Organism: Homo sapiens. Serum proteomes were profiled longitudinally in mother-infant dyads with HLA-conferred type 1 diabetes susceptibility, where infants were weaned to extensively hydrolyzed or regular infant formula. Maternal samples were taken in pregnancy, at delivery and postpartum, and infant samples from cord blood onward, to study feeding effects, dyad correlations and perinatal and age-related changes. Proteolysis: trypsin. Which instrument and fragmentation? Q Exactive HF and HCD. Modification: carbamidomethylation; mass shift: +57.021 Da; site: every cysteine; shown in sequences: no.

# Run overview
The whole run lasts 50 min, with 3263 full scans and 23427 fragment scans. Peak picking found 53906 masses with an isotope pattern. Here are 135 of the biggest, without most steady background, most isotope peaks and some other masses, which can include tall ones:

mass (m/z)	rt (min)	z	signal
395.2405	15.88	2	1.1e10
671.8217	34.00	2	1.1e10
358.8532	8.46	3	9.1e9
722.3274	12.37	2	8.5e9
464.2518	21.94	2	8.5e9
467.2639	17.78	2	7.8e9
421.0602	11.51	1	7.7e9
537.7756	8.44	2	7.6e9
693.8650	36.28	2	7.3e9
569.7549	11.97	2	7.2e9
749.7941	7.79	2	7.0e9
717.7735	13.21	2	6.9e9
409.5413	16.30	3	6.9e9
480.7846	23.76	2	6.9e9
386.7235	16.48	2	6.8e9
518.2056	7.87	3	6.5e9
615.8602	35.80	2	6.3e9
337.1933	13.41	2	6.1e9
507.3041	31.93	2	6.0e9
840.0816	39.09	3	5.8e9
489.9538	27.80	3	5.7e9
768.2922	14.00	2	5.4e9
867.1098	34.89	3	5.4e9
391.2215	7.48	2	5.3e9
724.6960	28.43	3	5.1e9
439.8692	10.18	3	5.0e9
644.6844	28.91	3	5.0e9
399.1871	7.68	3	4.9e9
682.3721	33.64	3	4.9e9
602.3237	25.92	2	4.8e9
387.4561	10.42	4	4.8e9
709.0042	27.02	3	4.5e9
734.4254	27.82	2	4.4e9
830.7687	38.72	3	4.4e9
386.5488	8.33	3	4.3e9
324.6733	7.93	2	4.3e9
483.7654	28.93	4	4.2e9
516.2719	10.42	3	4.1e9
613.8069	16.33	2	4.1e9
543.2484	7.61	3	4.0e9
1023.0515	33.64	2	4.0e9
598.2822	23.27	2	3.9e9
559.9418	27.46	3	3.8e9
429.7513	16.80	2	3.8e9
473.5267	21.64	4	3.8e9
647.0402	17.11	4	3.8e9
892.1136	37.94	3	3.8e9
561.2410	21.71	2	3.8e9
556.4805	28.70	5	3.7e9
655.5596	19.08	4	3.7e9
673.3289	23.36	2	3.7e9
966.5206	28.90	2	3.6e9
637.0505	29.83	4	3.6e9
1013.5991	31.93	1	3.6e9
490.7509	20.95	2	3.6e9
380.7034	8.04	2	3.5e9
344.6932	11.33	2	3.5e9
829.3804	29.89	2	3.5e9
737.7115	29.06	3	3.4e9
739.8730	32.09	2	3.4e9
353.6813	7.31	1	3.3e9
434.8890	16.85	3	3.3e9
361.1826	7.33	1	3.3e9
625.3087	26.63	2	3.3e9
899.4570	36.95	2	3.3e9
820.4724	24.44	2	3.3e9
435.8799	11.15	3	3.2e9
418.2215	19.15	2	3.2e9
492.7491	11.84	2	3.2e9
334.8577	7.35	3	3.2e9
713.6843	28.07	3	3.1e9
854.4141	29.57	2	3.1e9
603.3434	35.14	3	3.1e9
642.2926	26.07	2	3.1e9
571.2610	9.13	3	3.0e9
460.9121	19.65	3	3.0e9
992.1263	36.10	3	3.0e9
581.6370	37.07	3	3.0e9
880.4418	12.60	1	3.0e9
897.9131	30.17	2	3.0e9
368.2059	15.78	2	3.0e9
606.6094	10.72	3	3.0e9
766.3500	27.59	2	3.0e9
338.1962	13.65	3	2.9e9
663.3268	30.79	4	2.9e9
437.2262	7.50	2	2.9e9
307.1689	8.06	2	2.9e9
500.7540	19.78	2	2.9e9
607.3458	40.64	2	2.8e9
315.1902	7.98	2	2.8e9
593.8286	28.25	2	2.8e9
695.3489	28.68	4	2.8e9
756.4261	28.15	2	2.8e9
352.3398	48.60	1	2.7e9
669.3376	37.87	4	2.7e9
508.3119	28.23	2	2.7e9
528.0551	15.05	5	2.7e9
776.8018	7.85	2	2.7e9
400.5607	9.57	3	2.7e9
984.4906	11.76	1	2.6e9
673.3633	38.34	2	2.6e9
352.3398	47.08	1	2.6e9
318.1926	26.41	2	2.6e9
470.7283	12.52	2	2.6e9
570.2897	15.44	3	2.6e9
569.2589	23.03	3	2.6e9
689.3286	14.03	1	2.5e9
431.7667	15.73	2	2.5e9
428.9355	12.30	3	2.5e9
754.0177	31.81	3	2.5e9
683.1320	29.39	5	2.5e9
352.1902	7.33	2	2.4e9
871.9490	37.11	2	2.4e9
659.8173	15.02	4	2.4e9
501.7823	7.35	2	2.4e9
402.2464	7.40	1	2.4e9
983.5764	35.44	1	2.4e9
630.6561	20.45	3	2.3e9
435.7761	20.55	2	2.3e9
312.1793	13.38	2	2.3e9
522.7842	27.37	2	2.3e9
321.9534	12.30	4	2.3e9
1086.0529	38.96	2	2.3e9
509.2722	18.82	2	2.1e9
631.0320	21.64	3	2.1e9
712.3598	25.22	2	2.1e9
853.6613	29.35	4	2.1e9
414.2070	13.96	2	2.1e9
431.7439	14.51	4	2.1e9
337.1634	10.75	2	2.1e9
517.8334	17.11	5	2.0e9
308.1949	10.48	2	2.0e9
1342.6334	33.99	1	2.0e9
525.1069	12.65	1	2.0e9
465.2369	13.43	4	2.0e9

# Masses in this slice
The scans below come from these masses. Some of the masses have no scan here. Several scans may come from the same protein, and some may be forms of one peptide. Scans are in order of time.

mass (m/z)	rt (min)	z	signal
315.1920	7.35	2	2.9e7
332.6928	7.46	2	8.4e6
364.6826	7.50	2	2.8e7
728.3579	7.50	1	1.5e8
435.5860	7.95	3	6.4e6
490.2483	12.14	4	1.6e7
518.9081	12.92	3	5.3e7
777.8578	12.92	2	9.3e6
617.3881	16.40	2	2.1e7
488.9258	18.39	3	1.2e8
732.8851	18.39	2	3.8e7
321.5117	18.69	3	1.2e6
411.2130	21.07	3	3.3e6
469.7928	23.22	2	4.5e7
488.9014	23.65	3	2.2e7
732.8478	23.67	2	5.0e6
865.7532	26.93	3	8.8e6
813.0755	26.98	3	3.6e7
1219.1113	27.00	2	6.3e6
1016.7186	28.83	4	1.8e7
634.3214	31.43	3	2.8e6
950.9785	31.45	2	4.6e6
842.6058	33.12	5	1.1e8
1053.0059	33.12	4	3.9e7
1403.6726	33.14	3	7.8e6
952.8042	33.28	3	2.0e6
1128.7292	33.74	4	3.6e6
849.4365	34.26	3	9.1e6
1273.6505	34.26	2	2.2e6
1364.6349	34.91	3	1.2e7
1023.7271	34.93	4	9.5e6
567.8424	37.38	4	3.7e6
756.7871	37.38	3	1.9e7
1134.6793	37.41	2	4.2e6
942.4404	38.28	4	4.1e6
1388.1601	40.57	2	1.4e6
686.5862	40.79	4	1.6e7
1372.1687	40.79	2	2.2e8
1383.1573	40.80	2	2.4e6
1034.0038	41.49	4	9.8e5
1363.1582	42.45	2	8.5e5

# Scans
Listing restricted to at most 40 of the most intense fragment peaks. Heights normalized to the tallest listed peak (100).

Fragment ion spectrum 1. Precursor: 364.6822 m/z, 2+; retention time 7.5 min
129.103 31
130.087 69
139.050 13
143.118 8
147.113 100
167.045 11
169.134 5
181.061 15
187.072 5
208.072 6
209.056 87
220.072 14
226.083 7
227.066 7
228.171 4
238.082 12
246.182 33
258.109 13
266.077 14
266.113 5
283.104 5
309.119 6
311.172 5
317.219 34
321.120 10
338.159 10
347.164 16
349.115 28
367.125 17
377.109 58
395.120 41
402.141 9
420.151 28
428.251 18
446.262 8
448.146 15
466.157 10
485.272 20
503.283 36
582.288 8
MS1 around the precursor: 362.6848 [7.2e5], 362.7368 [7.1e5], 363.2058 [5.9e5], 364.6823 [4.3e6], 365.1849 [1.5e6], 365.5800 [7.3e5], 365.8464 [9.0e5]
Candidate: (pyro)-QNGEAVK [99%]
Peak labels: 129.103 [y1-H2O], 130.087 [y1-NH3], 147.113 [y1], 187.072 [internal-GE], 208.072 [b2-H2O], 209.056 [b2-NH3], 226.083 [b2], 228.171 [y2-H2O], 246.182 [y2], 258.109 [internal-GEA], 266.077 [b3-NH3], 283.104 [b3], 317.219 [y3], 395.120 [b4-NH3], 428.251 [y4-H2O], 446.262 [y4], 466.157 [b5-NH3], 485.272 [y5-H2O], 503.283 [y5]

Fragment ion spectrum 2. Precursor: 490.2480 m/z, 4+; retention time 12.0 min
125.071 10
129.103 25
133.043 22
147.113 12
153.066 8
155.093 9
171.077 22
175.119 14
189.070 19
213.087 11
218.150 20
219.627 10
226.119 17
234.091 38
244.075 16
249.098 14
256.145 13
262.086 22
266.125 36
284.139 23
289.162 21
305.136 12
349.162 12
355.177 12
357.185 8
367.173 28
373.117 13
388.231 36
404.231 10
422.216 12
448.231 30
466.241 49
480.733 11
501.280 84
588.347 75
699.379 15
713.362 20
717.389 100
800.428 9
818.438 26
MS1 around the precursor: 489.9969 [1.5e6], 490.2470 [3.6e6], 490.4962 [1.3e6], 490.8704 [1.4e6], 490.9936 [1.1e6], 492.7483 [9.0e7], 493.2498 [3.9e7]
Candidate: unknown

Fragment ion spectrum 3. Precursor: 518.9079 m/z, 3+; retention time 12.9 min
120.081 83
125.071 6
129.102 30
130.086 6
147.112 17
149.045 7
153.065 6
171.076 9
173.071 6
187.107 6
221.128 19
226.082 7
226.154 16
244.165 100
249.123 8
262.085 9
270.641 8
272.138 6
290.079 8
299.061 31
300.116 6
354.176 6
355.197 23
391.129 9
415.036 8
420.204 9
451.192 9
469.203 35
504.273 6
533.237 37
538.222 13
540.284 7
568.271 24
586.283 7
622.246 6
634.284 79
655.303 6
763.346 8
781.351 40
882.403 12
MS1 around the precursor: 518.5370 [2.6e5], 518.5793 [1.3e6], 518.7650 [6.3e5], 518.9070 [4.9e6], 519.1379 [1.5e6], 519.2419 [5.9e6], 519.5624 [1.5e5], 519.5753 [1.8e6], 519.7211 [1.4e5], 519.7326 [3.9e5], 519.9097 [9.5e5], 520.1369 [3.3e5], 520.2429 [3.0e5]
Candidate: ENKDVSTFTCEPK [99%]
Peak labels: 120.081 [immonium F], 129.102 [y1-H2O], 130.086 [y1-NH3], 147.112 [y1], 187.107 [y3^2], 221.128 [internal-TF-CO], 226.082 [b2-H2O], 226.154 [y2-H2O], 244.165 [y2], 249.123 [internal-TF], 262.085 [internal-TC], 290.079 [internal-CE], 354.176 [b3-H2O], 355.197 [y3-H2O], 391.129 [internal-TCE], 469.203 [b4-H2O], 533.237 [y4], 568.271 [b5-H2O], 586.283 [b5], 634.284 [y5], 655.303 [b6-H2O], 763.346 [y6-H2O], 781.351 [y6], 882.403 [y7]

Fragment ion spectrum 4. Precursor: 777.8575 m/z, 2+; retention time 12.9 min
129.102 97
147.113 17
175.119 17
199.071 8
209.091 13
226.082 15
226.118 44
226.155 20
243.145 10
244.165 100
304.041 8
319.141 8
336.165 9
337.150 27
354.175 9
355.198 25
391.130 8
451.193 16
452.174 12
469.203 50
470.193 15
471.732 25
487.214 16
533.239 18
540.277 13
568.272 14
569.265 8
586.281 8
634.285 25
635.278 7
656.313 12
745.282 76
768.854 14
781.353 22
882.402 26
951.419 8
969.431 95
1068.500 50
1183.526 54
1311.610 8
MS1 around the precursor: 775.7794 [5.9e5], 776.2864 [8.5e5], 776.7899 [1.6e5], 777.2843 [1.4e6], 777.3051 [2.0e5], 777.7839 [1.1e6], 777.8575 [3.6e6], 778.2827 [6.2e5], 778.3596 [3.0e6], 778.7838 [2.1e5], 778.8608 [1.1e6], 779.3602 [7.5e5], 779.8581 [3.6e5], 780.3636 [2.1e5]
Same neutral mass as scan 3, at another charge and at about the same time. Recurring here: that scan's b5, y1, y2, y4, y5, y6 and y7.
Candidate: ENKDVSTFTCEPK [99%]
Peak labels: 129.102 [y1-H2O], 147.113 [y1], 226.082 [b2-H2O], 226.155 [y2-H2O], 243.145 [internal-NK], 244.165 [y2], 354.175 [b3-H2O], 355.198 [y3-H2O], 391.130 [internal-TCE], 469.203 [b4-H2O], 487.214 [b4], 533.239 [y4], 568.272 [b5-H2O], 586.281 [b5], 634.285 [y5], 656.313 [y11^2], 768.854 [precursor-H2O^2], 781.353 [y6], 882.402 [y7], 951.419 [y8-H2O], 969.431 [y8], 1068.500 [y9], 1183.526 [y10], 1311.610 [y11]

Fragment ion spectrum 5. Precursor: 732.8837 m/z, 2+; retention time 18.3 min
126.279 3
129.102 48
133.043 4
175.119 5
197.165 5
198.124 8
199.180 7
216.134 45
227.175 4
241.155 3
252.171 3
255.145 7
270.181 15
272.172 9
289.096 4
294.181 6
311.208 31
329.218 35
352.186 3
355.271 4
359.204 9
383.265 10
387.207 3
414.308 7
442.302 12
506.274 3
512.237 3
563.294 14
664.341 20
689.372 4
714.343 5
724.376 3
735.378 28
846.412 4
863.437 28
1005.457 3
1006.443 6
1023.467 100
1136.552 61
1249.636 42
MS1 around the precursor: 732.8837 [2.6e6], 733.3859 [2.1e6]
Candidate: SKLICQATGFSPR [99%]
Peak labels: 133.043 [immonium C(cam)], 175.119 [y1], 198.124 [b2-H2O], 199.180 [internal-LI-CO], 216.134 [b2], 227.175 [internal-LI], 255.145 [y2-NH3], 272.172 [y2], 289.096 [internal-CQ], 311.208 [b3-H2O], 329.218 [b3], 355.271 [internal-KLI], 359.204 [y3], 387.207 [internal-LIC], 414.308 [a4], 442.302 [b4], 506.274 [y4], 512.237 [y9^2], 563.294 [y5], 664.341 [y6], 689.372 [y12^2], 724.376 [precursor-NH3^2], 735.378 [y7], 846.412 [y8-NH3], 863.437 [y8], 1005.457 [y9-H2O], 1006.443 [y9-NH3], 1023.467 [y9], 1136.552 [y10], 1249.636 [y11]

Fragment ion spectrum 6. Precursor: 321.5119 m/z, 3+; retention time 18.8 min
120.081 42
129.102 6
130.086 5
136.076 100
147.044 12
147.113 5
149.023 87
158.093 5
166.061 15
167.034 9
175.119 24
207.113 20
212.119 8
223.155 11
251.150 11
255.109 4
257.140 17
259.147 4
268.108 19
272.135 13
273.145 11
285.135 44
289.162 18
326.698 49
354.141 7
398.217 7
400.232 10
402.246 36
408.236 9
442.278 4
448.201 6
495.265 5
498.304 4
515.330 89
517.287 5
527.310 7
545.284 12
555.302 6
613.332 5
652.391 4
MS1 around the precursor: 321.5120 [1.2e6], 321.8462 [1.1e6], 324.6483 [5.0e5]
Candidate: YFHLINR [99%]
Peak labels: 120.081 [immonium F], 136.076 [immonium Y], 158.093 [y1-NH3], 175.119 [y1], 223.155 [internal-HL-CO], 251.150 [internal-HL], 257.140 [internal-FH-CO], 272.135 [y2-NH3], 285.135 [internal-FH], 289.162 [y2], 326.698 [y5^2], 398.217 [internal-FHL], 400.232 [y6^2], 402.246 [y3], 448.201 [b3], 498.304 [y4-NH3], 515.330 [y4], 652.391 [y5]

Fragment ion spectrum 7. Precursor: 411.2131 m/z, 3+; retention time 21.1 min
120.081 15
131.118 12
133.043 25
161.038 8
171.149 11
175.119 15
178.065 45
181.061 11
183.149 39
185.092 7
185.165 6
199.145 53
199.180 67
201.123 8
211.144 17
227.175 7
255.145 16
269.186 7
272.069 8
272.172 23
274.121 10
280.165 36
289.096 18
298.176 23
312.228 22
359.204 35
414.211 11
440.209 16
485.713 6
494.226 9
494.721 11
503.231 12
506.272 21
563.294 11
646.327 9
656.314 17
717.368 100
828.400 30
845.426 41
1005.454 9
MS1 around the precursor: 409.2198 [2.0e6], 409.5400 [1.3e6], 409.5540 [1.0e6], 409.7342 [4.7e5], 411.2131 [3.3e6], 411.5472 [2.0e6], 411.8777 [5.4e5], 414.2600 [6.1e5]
Candidate: none found

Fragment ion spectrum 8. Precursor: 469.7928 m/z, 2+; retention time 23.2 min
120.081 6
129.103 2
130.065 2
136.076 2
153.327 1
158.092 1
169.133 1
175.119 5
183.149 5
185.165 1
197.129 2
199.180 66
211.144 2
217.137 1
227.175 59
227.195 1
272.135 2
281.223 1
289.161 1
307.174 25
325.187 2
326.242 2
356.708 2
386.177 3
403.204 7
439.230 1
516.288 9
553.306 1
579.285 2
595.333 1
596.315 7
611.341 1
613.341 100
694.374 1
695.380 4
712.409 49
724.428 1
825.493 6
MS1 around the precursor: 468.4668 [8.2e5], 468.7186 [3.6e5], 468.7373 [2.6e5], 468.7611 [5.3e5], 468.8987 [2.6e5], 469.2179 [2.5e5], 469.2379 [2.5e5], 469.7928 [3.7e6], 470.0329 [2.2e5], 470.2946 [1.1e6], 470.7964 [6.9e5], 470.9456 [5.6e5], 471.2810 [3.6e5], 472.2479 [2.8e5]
Candidate: IIVPLNNR [99%]
Peak labels: 158.092 [y1-NH3], 169.133 [internal-VP-CO], 175.119 [y1], 183.149 [internal-PL-CO], 197.129 [internal-VP], 199.180 [a2], 211.144 [internal-PL], 227.175 [b2], 272.135 [y2-NH3], 289.161 [y2], 307.174 [y5^2], 325.187 [internal-PLN], 326.242 [b3], 356.708 [y6^2], 386.177 [y3-NH3], 403.204 [y3], 439.230 [internal-PLNN], 516.288 [y4], 596.315 [y5-NH3], 613.341 [y5], 695.380 [y6-NH3], 712.409 [y6], 825.493 [y7]

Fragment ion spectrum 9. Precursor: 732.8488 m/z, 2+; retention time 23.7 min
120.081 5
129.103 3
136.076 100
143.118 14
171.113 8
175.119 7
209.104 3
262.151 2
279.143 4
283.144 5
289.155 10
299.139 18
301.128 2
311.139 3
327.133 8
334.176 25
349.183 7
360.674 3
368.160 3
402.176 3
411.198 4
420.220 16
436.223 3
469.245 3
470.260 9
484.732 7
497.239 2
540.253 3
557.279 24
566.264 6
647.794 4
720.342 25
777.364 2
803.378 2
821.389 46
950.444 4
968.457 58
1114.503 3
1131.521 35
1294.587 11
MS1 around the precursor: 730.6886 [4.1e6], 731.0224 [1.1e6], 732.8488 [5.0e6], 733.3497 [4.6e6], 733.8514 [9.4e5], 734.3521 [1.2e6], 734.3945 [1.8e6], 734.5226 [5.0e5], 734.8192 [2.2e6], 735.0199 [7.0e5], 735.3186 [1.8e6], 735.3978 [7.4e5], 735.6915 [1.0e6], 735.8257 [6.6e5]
Candidate: GLYYFTYHASSR [99%]
Peak labels: 120.081 [immonium F], 136.076 [immonium Y], 143.118 [a2], 171.113 [b2], 175.119 [y1], 209.104 [internal-HA], 262.151 [y2], 283.144 [internal-YF-CO], 299.139 [internal-YY-CO], 301.128 [internal-YH], 311.139 [internal-YF], 327.133 [internal-YY], 334.176 [b3], 349.183 [y3], 360.674 [y6^2], 402.176 [internal-TYH], 411.198 [y7^2], 420.220 [y4], 469.245 [a4], 484.732 [y8^2], 497.239 [b4], 540.253 [y5-NH3], 557.279 [y5], 566.264 [y9^2], 647.794 [y10^2], 720.342 [y6], 803.378 [y7-H2O], 821.389 [y7], 950.444 [y8-H2O], 968.457 [y8], 1114.503 [y9-NH3], 1131.521 [y9], 1294.587 [y10]

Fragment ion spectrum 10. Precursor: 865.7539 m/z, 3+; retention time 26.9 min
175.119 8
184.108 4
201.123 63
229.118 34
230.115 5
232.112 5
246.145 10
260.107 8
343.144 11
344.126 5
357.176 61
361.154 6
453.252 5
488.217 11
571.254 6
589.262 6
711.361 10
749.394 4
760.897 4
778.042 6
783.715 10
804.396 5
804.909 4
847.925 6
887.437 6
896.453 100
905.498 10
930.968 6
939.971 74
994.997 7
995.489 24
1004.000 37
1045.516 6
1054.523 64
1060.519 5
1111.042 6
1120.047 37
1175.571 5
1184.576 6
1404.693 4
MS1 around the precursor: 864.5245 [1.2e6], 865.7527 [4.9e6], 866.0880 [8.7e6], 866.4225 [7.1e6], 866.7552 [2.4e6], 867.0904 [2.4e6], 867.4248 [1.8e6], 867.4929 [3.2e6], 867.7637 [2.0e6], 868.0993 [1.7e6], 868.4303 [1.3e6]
Candidate: DIQMTQSPSSVSASVGDRVTITCR [99%]
Peak labels: 175.119 [y1], 201.123 [a2], 229.118 [b2], 230.115 [internal-TQ], 232.112 [internal-QM-CO], 260.107 [internal-QM], 343.144 [internal-QMT-H2O], 357.176 [b3], 361.154 [internal-QMT], 453.252 [y7^2], 488.217 [b4], 571.254 [b5-H2O], 589.262 [b5], 711.361 [y13^2], 749.394 [y6], 760.897 [y14^2], 847.925 [y16^2], 896.453 [y17^2], 905.498 [y7], 930.968 [y18-H2O^2], 939.971 [y18^2], 994.997 [y19-H2O^2], 995.489 [y19-NH3^2], 1004.000 [y19^2], 1045.516 [y20-H2O^2], 1054.523 [y20^2], 1060.519 [y9-NH3], 1111.042 [y21-H2O^2], 1120.047 [y21^2], 1404.693 [y13-NH3]

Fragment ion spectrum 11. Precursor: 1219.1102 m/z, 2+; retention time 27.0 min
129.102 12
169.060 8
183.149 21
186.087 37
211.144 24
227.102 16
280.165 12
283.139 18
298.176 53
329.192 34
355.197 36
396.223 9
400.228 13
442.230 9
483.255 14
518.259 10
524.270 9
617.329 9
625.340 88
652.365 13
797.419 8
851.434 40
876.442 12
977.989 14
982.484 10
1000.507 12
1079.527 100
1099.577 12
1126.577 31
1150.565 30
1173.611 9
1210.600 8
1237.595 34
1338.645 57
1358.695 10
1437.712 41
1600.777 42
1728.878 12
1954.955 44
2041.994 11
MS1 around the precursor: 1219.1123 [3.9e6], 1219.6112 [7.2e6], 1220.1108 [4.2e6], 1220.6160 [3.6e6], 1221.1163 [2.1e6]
Candidate: GQPLSPEKYVTSAPMPEPQAPGR [99%]
Peak labels: 169.060 [b2-NH3], 183.149 [internal-PL-CO], 186.087 [b2], 211.144 [internal-PL], 227.102 [internal-PE], 280.165 [internal-PLS-H2O], 283.139 [b3], 298.176 [internal-PLS], 329.192 [y3], 355.197 [internal-PEK], 396.223 [b4], 400.228 [y4], 442.230 [internal-SPEK], 483.255 [b5], 518.259 [internal-PEKY], 524.270 [internal-PLSPE], 617.329 [internal-PEKYV], 625.340 [y6], 652.365 [internal-PLSPEK], 851.434 [y8], 977.989 [y18^2], 982.484 [y9], 1000.507 [b9], 1079.527 [y10], 1099.577 [b10], 1126.577 [y21^2], 1150.565 [y11], 1210.600 [precursor-NH3^2], 1237.595 [y12], 1338.645 [y13], 1358.695 [b13], 1437.712 [y14], 1600.777 [y15], 1728.878 [y16], 1954.955 [y18], 2041.994 [y19]

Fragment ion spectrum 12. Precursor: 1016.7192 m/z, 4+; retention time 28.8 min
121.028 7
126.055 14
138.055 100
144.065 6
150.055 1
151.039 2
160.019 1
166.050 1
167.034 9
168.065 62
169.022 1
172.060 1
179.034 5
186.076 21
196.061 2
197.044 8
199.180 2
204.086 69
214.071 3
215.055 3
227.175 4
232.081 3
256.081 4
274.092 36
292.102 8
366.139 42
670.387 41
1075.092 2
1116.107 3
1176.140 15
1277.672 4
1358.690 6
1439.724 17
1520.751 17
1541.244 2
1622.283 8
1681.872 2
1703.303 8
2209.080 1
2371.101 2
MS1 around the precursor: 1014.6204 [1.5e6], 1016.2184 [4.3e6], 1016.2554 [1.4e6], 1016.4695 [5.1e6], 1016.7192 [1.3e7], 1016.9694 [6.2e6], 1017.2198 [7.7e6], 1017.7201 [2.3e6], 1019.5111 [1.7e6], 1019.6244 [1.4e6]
Candidate: unassigned

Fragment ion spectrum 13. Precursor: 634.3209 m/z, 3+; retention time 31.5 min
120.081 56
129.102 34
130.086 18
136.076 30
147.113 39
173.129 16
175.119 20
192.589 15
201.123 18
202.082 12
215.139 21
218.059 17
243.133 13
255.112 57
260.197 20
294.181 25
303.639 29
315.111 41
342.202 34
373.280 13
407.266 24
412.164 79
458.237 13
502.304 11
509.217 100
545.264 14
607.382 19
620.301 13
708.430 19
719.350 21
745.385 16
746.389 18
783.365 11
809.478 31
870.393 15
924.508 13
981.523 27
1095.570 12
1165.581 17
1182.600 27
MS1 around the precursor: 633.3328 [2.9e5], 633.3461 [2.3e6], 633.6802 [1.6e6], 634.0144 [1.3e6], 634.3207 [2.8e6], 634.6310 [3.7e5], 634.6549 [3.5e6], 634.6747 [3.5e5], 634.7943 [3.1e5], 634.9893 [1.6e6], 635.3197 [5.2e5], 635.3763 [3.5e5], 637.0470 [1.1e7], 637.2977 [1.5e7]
Candidate: CGPPPPISNGDTTSFLLK [99%]
Peak labels: 120.081 [immonium F], 129.102 [y1-H2O], 130.086 [y1-NH3], 147.113 [y1], 173.129 [internal-IS-CO], 201.123 [internal-IS], 202.082 [internal-SN], 218.059 [b2], 260.197 [y2], 315.111 [b3], 373.280 [y3], 412.164 [b4], 502.304 [internal-PPPPI], 509.217 [b5], 607.382 [y5], 708.430 [y6], 719.350 [b7], 809.478 [y7], 924.508 [y8], 981.523 [y9], 1095.570 [y10], 1165.581 [y11-NH3], 1182.600 [y11]

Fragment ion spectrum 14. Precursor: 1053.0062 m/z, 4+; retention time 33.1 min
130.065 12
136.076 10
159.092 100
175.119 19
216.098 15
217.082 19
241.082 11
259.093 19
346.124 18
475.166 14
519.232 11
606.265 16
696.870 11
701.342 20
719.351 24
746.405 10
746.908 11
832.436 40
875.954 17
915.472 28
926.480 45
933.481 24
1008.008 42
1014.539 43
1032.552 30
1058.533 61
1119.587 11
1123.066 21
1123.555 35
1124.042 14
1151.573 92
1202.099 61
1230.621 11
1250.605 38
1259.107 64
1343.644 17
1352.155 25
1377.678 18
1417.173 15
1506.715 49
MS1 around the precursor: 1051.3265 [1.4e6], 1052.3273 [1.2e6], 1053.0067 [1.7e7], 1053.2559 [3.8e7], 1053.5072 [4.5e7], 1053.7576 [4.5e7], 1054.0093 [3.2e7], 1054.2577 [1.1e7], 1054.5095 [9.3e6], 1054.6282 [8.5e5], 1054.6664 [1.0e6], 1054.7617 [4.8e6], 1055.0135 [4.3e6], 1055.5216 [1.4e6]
Candidate: YFAHSILTVSEEEWNTGETYTCVVAHEALPNRVTER [99%]
Peak labels: 136.076 [immonium Y], 159.092 [immonium W], 175.119 [y1], 216.098 [internal-NT], 217.082 [internal-SE], 241.082 [internal-EE-H2O], 259.093 [internal-EE], 346.124 [internal-SEE], 475.166 [internal-SEEE], 519.232 [b4], 606.265 [b5], 696.870 [y12^2], 701.342 [b6-H2O], 719.351 [b6], 746.405 [y13^2], 746.908 [y13^2 iso1], 832.436 [b7], 875.954 [y15^2], 915.472 [b8-H2O], 926.480 [y16^2], 933.481 [b8], 1008.008 [y17^2], 1014.539 [b9-H2O], 1032.552 [b9], 1058.533 [y18^2], 1119.587 [b10], 1123.066 [y19^2], 1151.573 [y20^2], 1202.099 [y21^2], 1230.621 [b11-H2O], 1250.605 [y22-NH3^2], 1259.107 [y22^2], 1343.644 [y23-NH3^2], 1352.155 [y23^2], 1377.678 [b12], 1506.715 [b13]

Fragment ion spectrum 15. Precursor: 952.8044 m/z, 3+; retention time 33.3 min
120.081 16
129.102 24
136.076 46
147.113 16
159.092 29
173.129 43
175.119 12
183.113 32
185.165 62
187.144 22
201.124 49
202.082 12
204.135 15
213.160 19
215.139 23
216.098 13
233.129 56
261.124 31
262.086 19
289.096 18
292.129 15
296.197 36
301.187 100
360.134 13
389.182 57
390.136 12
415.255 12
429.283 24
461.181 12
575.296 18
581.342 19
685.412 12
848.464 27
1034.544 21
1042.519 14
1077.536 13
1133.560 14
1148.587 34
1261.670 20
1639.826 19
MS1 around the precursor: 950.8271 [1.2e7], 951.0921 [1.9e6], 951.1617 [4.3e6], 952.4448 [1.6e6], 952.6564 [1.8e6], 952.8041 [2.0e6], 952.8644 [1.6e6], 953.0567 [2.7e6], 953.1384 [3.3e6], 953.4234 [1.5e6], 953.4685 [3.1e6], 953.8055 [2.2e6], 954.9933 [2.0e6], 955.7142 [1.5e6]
Candidate: no peptide assigned

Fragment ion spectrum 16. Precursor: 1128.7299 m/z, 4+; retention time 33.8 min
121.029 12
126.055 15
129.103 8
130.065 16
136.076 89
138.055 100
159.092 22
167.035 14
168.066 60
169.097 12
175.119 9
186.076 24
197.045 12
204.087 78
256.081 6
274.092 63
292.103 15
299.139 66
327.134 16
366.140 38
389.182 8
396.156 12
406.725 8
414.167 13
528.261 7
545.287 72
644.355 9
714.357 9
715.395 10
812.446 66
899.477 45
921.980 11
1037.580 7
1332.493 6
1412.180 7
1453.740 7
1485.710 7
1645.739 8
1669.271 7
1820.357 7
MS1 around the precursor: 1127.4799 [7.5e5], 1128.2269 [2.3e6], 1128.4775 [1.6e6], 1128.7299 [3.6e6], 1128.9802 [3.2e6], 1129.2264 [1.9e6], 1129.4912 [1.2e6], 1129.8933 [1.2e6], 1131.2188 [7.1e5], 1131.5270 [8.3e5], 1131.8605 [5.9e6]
Candidate: YYSYYCDEHFETPSGSYWDYIHCTQNGWSPAVPCLR as its M+3 isotope [85%]
Peak labels: 136.076 [immonium Y], 159.092 [immonium W], 169.097 [internal-PA], 175.119 [y1], 299.139 [a2], 327.134 [b2], 396.156 [b3-H2O], 406.725 [y7^2], 414.167 [b3], 528.261 [y4-NH3], 545.287 [y4], 644.355 [y5], 715.395 [y6], 812.446 [y7], 899.477 [y8]

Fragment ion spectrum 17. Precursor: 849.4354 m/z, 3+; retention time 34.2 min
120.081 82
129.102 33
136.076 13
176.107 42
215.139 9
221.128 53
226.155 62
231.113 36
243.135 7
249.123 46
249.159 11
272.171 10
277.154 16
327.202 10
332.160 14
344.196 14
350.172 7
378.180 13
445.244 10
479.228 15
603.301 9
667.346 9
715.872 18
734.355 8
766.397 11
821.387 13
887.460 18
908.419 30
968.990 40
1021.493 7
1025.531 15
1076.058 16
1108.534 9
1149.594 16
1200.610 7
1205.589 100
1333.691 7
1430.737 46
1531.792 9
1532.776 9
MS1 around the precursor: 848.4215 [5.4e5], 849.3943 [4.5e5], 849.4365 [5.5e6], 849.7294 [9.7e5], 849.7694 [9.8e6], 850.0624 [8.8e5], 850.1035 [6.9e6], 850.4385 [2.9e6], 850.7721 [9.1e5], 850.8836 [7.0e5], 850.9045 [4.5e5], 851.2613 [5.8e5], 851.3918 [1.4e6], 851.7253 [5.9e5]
Candidate: FTFTLYLETPKPSISSSNFNPR [99%]
Peak labels: 120.081 [immonium F], 136.076 [immonium Y], 215.139 [internal-TL], 221.128 [a2], 226.155 [internal-PK], 231.113 [b2-H2O], 243.135 [internal-LE], 249.123 [b2], 249.159 [internal-LY-CO], 272.171 [y2], 277.154 [internal-LY], 327.202 [internal-TPK], 332.160 [internal-TFT-H2O], 350.172 [internal-TFT], 378.180 [b3-H2O], 479.228 [b4-H2O], 603.301 [y11^2], 667.346 [y12^2], 715.872 [y13^2], 734.355 [y6], 766.397 [y14^2], 821.387 [y7], 887.460 [y16^2], 908.419 [y8], 968.990 [y17^2], 1025.531 [y18^2], 1076.058 [y19^2], 1108.534 [y10], 1149.594 [y20^2], 1205.589 [y11], 1333.691 [y12], 1430.737 [y13], 1531.792 [y14]

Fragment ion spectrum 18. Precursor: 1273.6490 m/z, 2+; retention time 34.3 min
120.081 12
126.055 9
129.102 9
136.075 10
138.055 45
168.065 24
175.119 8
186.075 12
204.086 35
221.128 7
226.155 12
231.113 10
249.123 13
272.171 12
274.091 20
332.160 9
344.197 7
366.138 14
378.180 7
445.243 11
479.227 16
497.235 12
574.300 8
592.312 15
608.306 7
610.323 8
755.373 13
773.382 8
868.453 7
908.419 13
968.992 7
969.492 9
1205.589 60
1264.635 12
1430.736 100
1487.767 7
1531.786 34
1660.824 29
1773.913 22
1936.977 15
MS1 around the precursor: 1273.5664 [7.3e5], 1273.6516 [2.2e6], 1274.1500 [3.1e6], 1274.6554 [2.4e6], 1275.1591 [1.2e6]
Same neutral mass as scan 17, in a different charge state and at about the same time. Recurring here: that scan's b2, y2, y8, y11, y13, y14 and y17^2.
Candidate: FTFTLYLETPKPSISSSNFNPR [99%]
Peak labels: 120.081 [immonium F], 136.075 [immonium Y], 175.119 [y1], 221.128 [a2], 226.155 [internal-PK], 231.113 [b2-H2O], 249.123 [b2], 272.171 [y2], 378.180 [b3-H2O], 479.227 [b4-H2O], 497.235 [b4], 592.312 [b5-H2O], 610.323 [b5], 755.373 [b6-H2O], 773.382 [b6], 868.453 [b7-H2O], 908.419 [y8], 968.992 [y17^2], 969.492 [y17^2 iso1], 1205.589 [y11], 1264.635 [precursor-H2O^2], 1430.736 [y13], 1531.786 [y14], 1660.824 [y15], 1773.913 [y16], 1936.977 [y17]

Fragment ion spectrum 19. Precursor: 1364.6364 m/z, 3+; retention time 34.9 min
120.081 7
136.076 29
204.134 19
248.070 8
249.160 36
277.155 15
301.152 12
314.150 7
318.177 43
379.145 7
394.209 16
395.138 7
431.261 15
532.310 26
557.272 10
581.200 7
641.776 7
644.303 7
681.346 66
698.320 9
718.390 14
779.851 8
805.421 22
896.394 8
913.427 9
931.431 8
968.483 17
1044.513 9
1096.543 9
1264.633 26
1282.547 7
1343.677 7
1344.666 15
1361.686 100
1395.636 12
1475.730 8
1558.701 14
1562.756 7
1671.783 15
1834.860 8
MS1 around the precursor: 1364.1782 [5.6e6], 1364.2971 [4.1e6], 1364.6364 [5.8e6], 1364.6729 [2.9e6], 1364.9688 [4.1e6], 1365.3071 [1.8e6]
Candidate: IYPSFTYYHSGQNLYLSCFADSNPPAQYSWTINGK as its M+2 isotope [90%]
Peak labels: 120.081 [immonium F], 136.076 [immonium Y], 204.134 [y2], 248.070 [internal-SC], 249.160 [a2], 277.155 [b2], 301.152 [y3-NH3], 318.177 [y3], 379.145 [internal-CFA], 394.209 [y7-H2O^2], 395.138 [internal-SCF], 431.261 [y4], 532.310 [y5], 557.272 [internal-PPAQY], 644.303 [internal-PPAQYS], 681.346 [y12^2], 718.390 [y6], 779.851 [b13^2], 805.421 [y7], 968.483 [y8], 1096.543 [y9], 1264.633 [y11], 1343.677 [y12-H2O], 1344.666 [y12-NH3], 1361.686 [y12], 1475.730 [y13], 1558.701 [b13], 1562.756 [y14], 1671.783 [b14], 1834.860 [b15]

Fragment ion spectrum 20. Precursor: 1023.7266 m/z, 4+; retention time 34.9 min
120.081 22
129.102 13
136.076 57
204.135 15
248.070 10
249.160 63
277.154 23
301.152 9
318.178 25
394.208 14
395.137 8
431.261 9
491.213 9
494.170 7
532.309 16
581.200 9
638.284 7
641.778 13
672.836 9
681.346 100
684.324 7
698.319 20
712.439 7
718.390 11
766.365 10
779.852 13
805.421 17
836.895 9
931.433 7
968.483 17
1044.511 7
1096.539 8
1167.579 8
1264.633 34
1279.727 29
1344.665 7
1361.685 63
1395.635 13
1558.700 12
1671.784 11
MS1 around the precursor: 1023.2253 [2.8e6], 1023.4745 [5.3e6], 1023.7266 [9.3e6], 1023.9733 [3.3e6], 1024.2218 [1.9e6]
Candidate: IYPSFTYYHSGQNLYLSCFADSNPPAQYSWTINGK as its M+2 isotope [90%]
Peak labels: 120.081 [immonium F], 129.102 [y1-H2O], 136.076 [immonium Y], 204.135 [y2], 248.070 [internal-SC], 249.160 [a2], 277.154 [b2], 301.152 [y3-NH3], 318.178 [y3], 394.208 [y7-H2O^2], 395.137 [internal-SCF], 431.261 [y4], 494.170 [internal-CFAD], 532.309 [y5], 672.836 [y12-NH3^2], 681.346 [y12^2], 718.390 [y6], 779.852 [b13^2], 805.421 [y7], 968.483 [y8], 1096.539 [y9], 1167.579 [y10], 1264.633 [y11], 1344.665 [y12-NH3], 1361.685 [y12], 1558.700 [b13], 1671.784 [b14]

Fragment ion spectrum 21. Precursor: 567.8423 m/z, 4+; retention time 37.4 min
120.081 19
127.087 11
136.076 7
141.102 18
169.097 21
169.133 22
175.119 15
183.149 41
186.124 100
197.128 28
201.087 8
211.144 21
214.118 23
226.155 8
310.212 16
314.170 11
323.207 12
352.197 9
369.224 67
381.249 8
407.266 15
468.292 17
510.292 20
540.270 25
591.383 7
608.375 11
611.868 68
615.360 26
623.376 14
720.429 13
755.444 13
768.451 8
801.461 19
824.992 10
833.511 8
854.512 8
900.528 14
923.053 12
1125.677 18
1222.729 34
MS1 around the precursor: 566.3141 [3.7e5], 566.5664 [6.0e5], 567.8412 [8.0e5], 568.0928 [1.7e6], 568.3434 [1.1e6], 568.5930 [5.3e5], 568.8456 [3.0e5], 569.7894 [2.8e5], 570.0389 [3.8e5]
Candidate: NVPLPVIAELPPKVSVFVPPR [99%]
Peak labels: 120.081 [immonium F], 169.133 [internal-VP-CO], 175.119 [y1], 183.149 [internal-PL-CO], 186.124 [a2], 197.128 [internal-VP], 201.087 [internal-AE], 211.144 [internal-PL], 214.118 [b2], 226.155 [internal-PK], 310.212 [internal-VPL], 314.170 [internal-IAE], 323.207 [internal-PPK], 352.197 [y3-NH3], 369.224 [y3], 381.249 [internal-PVIA], 407.266 [internal-VPLP], 468.292 [y4], 510.292 [internal-PVIAE], 591.383 [internal-PLPVIA], 608.375 [internal-PPKVSV], 611.868 [y11^2], 615.360 [y5], 623.376 [internal-PVIAEL], 768.451 [y14^2], 801.461 [y7], 824.992 [y15^2], 900.528 [y8], 923.053 [y17^2], 1125.677 [y10], 1222.729 [y11]

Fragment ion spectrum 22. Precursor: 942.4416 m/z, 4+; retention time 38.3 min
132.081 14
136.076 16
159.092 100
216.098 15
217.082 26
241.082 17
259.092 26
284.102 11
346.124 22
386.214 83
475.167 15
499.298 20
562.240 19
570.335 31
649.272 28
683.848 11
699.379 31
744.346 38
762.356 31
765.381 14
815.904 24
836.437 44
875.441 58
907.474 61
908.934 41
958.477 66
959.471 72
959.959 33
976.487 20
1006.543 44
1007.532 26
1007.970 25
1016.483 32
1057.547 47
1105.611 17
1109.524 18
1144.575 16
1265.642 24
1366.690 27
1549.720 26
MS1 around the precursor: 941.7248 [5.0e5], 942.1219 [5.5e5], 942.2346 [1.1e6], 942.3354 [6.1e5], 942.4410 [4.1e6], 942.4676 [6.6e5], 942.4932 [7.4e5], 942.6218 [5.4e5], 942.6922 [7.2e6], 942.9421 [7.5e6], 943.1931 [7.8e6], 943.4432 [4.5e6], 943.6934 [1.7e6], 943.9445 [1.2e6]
Candidate: (carb)-YFAHSILTVSEEEWNTGETYTCVVAHEALPNR [85%]
Peak labels: 136.076 [immonium Y], 159.092 [immonium W], 216.098 [internal-NT], 217.082 [internal-SE], 241.082 [internal-EE-H2O], 259.092 [internal-EE], 346.124 [internal-SEE], 386.214 [y3], 475.167 [internal-SEEE], 499.298 [y4], 562.240 [b4], 570.335 [y5], 649.272 [b5], 683.848 [y12^2], 699.379 [y6], 744.346 [b6-H2O], 762.356 [b6], 765.381 [y13^2], 815.904 [y14^2], 836.437 [y7], 875.441 [b7], 907.474 [y8], 908.934 [y16^2], 958.477 [b8-H2O], 976.487 [b8], 1006.543 [y9], 1007.970 [y18-NH3^2], 1016.483 [y18^2], 1057.547 [b9-H2O], 1105.611 [y10], 1109.524 [y19^2], 1144.575 [b10-H2O], 1265.642 [y11], 1366.690 [y12], 1549.720 [b13]

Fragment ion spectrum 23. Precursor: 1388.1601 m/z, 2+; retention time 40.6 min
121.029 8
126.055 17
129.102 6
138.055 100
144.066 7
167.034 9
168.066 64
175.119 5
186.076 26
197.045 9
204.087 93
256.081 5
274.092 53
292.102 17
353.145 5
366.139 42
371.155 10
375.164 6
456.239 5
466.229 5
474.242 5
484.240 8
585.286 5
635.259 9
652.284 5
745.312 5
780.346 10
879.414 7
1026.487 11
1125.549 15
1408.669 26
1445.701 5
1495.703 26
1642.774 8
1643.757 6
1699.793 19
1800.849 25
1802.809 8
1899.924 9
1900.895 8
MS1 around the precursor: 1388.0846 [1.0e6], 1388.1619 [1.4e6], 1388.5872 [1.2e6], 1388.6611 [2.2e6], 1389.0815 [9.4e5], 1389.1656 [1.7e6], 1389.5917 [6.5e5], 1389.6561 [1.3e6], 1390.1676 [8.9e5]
Candidate: ESATITCLVTGFSPADVFVQW(diox)MQR [60%]; or ESATITCLVTGFSPADVFVQWM(diox)QR [30%]
The peaks do not settle the modification site.
Peak labels (first sequence): 175.119 [y1], 371.155 [b4-H2O], 474.242 [internal-TCLV], 484.240 [b5-H2O], 585.286 [b6-H2O], 635.259 [y4-NH3], 652.284 [y4], 745.312 [b7-H2O], 780.346 [y5], 879.414 [y6], 1026.487 [y7], 1125.549 [y8], 1408.669 [y11], 1495.703 [y12], 1642.774 [y13], 1699.793 [y14], 1800.849 [y15], 1899.924 [y16]

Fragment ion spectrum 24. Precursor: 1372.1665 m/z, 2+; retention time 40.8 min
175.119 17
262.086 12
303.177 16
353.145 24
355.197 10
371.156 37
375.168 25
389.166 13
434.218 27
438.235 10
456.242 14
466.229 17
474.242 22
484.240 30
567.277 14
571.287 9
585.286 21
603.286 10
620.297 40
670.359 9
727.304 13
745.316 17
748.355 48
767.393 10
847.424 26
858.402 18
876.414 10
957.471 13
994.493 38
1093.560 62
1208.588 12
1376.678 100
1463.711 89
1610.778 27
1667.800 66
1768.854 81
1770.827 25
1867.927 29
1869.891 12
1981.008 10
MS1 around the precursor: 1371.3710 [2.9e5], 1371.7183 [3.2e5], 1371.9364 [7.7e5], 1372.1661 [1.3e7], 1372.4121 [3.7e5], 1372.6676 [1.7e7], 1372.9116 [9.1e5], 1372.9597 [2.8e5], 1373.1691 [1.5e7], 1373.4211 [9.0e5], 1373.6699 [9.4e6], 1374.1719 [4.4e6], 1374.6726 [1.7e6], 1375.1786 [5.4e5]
Candidate: ESATITCLVTGFSPADVFVQWMQR [99%]
Peak labels: 175.119 [y1], 262.086 [internal-TC], 303.177 [y2], 371.156 [b4-H2O], 375.168 [internal-ITC], 389.166 [b4], 434.218 [y3], 474.242 [internal-TCLV], 484.240 [b5-H2O], 585.286 [b6-H2O], 620.297 [y4], 745.316 [b7-H2O], 748.355 [y5], 847.424 [y6], 858.402 [b8-H2O], 876.414 [b8], 957.471 [b9-H2O], 994.493 [y7], 1093.560 [y8], 1208.588 [y9], 1376.678 [y11], 1463.711 [y12], 1610.778 [y13], 1667.800 [y14], 1768.854 [y15], 1867.927 [y16], 1981.008 [y17]

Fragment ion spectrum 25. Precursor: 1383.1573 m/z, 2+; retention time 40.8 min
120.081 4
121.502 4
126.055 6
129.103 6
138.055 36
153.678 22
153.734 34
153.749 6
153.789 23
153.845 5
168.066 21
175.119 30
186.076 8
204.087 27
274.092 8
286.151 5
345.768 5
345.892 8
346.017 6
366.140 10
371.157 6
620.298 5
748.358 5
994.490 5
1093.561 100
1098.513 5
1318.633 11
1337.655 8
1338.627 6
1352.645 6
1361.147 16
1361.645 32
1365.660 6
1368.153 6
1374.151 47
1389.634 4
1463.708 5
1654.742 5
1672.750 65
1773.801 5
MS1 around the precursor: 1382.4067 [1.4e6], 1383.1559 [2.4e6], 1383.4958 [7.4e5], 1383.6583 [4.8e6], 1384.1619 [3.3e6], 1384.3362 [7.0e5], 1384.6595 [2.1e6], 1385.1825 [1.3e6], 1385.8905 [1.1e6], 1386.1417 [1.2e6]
Candidate: ESATITCLVTGFSPADVFVQWMQR, carrying a sodium ion in place of a proton (+21.982 Da) at an undetermined site [40%]
Peak labels: 120.081 [immonium F], 175.119 [y1], 286.151 [y2-NH3], 371.157 [internal-SPAD], 620.298 [y4], 748.358 [y5], 994.490 [y7], 1093.561 [y8], 1098.513 [b10], 1361.645 [a13], 1374.151 [precursor-H2O^2], 1389.634 [b13], 1463.708 [y12], 1654.742 [b16-H2O], 1672.750 [b16]

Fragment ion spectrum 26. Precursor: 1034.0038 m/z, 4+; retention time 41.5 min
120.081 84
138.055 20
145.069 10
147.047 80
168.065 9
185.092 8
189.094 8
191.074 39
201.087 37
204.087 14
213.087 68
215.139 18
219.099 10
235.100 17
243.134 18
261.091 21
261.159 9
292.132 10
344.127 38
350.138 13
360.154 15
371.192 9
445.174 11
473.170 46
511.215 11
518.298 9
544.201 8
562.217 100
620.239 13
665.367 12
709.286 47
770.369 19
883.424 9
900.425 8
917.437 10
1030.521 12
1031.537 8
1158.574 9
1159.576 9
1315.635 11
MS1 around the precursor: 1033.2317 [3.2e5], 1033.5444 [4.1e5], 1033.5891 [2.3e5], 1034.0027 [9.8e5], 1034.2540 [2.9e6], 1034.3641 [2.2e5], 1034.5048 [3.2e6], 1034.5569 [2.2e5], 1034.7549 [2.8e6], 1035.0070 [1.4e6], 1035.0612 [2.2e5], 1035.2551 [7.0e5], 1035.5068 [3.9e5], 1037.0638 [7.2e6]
Candidate: LEQGENVFLQATDKNSLLGMEGANSIFSGFLLFPDMEA [90%]
Peak labels: 120.081 [immonium F], 185.092 [internal-PD-CO], 201.087 [y2-H2O], 213.087 [internal-PD], 215.139 [a2], 219.099 [y2], 243.134 [b2], 261.091 [internal-ME], 261.159 [internal-FL], 292.132 [internal-FSG], 344.127 [internal-PDM], 350.138 [y3], 360.154 [internal-FPD], 371.192 [b3], 473.170 [internal-PDME], 562.217 [y5], 709.286 [y6], 770.369 [b7], 917.437 [b8], 1030.521 [b9], 1158.574 [b10], 1159.576 [b21^2], 1315.635 [b25-NH3^2]

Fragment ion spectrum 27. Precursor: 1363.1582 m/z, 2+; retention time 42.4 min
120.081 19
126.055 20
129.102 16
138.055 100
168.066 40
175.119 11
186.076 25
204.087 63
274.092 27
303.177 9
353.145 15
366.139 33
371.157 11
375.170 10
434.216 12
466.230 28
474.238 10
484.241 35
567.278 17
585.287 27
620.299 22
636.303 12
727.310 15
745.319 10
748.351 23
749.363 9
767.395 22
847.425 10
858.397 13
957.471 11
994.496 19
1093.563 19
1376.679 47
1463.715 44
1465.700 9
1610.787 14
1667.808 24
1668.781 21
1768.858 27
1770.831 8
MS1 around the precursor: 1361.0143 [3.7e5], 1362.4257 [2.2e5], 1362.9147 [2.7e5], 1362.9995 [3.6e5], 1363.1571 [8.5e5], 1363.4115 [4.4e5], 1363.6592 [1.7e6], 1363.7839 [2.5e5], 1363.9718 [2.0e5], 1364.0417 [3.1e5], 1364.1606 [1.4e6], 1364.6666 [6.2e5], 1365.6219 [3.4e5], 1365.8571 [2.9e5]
Compared with scan 24, this peptide measures about 18.02 Da lighter. Recurring here: scan 24's y6, y7, y8, y11, y12, y13, y14 and y15. Moved by the same mass: that scan's b4 to 371.157, b8 to 858.397.
Candidate: (pyro)-ESATITCLVTGFSPADVFVQWMQR [75%]
Peak labels: 120.081 [immonium F], 175.119 [y1], 303.177 [y2], 353.145 [b4-H2O], 371.157 [b4], 375.170 [internal-ITC], 434.216 [y3], 466.230 [b5-H2O], 474.238 [internal-TCLV], 484.241 [b5], 567.278 [b6-H2O], 585.287 [b6], 620.299 [y4], 727.310 [b7-H2O], 745.319 [b7], 748.351 [y5], 847.425 [y6], 858.397 [b8], 957.471 [b9], 994.496 [y7], 1093.563 [y8], 1376.679 [y11], 1463.715 [y12], 1610.787 [y13], 1667.808 [y14], 1768.858 [y15]

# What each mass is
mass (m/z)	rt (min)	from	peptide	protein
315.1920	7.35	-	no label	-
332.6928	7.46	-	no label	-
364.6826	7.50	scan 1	(pyro)-QNGEAVK	IGHM
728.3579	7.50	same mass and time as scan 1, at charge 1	(pyro)-QNGEAVK	IGHM
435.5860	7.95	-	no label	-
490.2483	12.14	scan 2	no label	-
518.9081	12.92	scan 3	ENKDVSTFTCEPK	PSG7
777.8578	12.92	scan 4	ENKDVSTFTCEPK	PSG7
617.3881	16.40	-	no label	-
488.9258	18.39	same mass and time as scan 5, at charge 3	SKLICQATGFSPR	IGHM (or a close relative)
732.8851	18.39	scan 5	SKLICQATGFSPR	IGHM (or a close relative)
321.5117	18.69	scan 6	YFHLINR	DBH
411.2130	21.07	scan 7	no label	-
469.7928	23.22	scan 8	IIVPLNNR	JCHAIN
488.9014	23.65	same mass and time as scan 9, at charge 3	GLYYFTYHASSR	C1QB
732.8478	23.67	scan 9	GLYYFTYHASSR	C1QB
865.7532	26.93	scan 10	DIQMTQSPSSVSASVGDRVTITCR	IGKV1D-12 (or a close relative)
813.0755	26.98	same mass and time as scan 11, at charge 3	GQPLSPEKYVTSAPMPEPQAPGR	IGHM
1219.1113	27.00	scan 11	GQPLSPEKYVTSAPMPEPQAPGR	IGHM
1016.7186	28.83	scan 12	no label	-
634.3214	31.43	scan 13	CGPPPPISNGDTTSFLLK	CFHR3 (or a close relative)
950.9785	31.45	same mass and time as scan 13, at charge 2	CGPPPPISNGDTTSFLLK	CFHR3 (or a close relative)
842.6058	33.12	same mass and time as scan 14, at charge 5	YFAHSILTVSEEEWNTGETYTCVVAHEALPNRVTER	IGHM
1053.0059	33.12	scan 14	YFAHSILTVSEEEWNTGETYTCVVAHEALPNRVTER	IGHM
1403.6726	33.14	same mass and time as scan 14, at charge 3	YFAHSILTVSEEEWNTGETYTCVVAHEALPNRVTER	IGHM
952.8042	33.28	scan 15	no label	-
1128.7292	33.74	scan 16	YYSYYCDEHFETPSGSYWDYIHCTQNGWSPAVPCLR as its M+3 isotope	CFHR3
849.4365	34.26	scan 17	FTFTLYLETPKPSISSSNFNPR	PSG7
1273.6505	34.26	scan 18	FTFTLYLETPKPSISSSNFNPR	PSG7
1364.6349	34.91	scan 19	IYPSFTYYHSGQNLYLSCFADSNPPAQYSWTINGK as its M+2 isotope	PSG7
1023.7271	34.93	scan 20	IYPSFTYYHSGQNLYLSCFADSNPPAQYSWTINGK as its M+2 isotope	PSG7
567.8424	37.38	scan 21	NVPLPVIAELPPKVSVFVPPR	IGHM (or a close relative)
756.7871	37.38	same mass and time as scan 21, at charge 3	NVPLPVIAELPPKVSVFVPPR	IGHM (or a close relative)
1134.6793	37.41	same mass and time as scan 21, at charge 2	NVPLPVIAELPPKVSVFVPPR	IGHM (or a close relative)
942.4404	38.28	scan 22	(carb)-YFAHSILTVSEEEWNTGETYTCVVAHEALPNR	IGHM
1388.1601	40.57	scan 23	ESATITCLVTGFSPADVFVQW(diox)MQR (site uncertain)	IGHM (or a close relative)
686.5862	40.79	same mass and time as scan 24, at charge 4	ESATITCLVTGFSPADVFVQWMQR	IGHM (or a close relative)
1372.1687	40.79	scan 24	ESATITCLVTGFSPADVFVQWMQR	IGHM (or a close relative)
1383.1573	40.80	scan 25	ESATITCLVTGFSPADVFVQWMQR with a sodium ion in place of a proton (+21.982 Da); the site is not settled (only a guess)	IGHM (or a close relative), if the peptide is right
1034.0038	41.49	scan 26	LEQGENVFLQATDKNSLLGMEGANSIFSGFLLFPDMEA	C1QB
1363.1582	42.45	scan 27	(pyro)-ESATITCLVTGFSPADVFVQWMQR (uncertain)	IGHM (or a close relative), if the peptide is right

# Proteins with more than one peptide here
- Scans 1, 5, 11, 14, 21, 22, 23 and 24: 7 peptides of Immunoglobulin heavy constant mu (IGHM, P01871). These scans cover residues 100-120, 130-142, 262-268 and 345-427 of its 474 residues. 3 of the peptides could also come from a close relative. Scans 25 and 27 may belong here too.
- Scans 3, 4, 17, 18, 19 and 20: 3 peptides of Pregnancy-specific beta-1-glycoprotein 7 (PSG7, Q13046). These scans cover residues 138-159, 253-265 and 337-371 of its 419 residues.
- Scans 9 and 26: 2 peptides of Complement C1q subcomponent subunit B (C1QB, P02746). These scans cover residues 166-177 and 216-253 of its 253 residues.
- Scans 13 and 16: 2 peptides of Complement factor H-related protein 3 (CFHR3, Q02985). These scans cover residues 50-85 and 210-227 of its 330 residues. 1 of the peptides could also come from a close relative.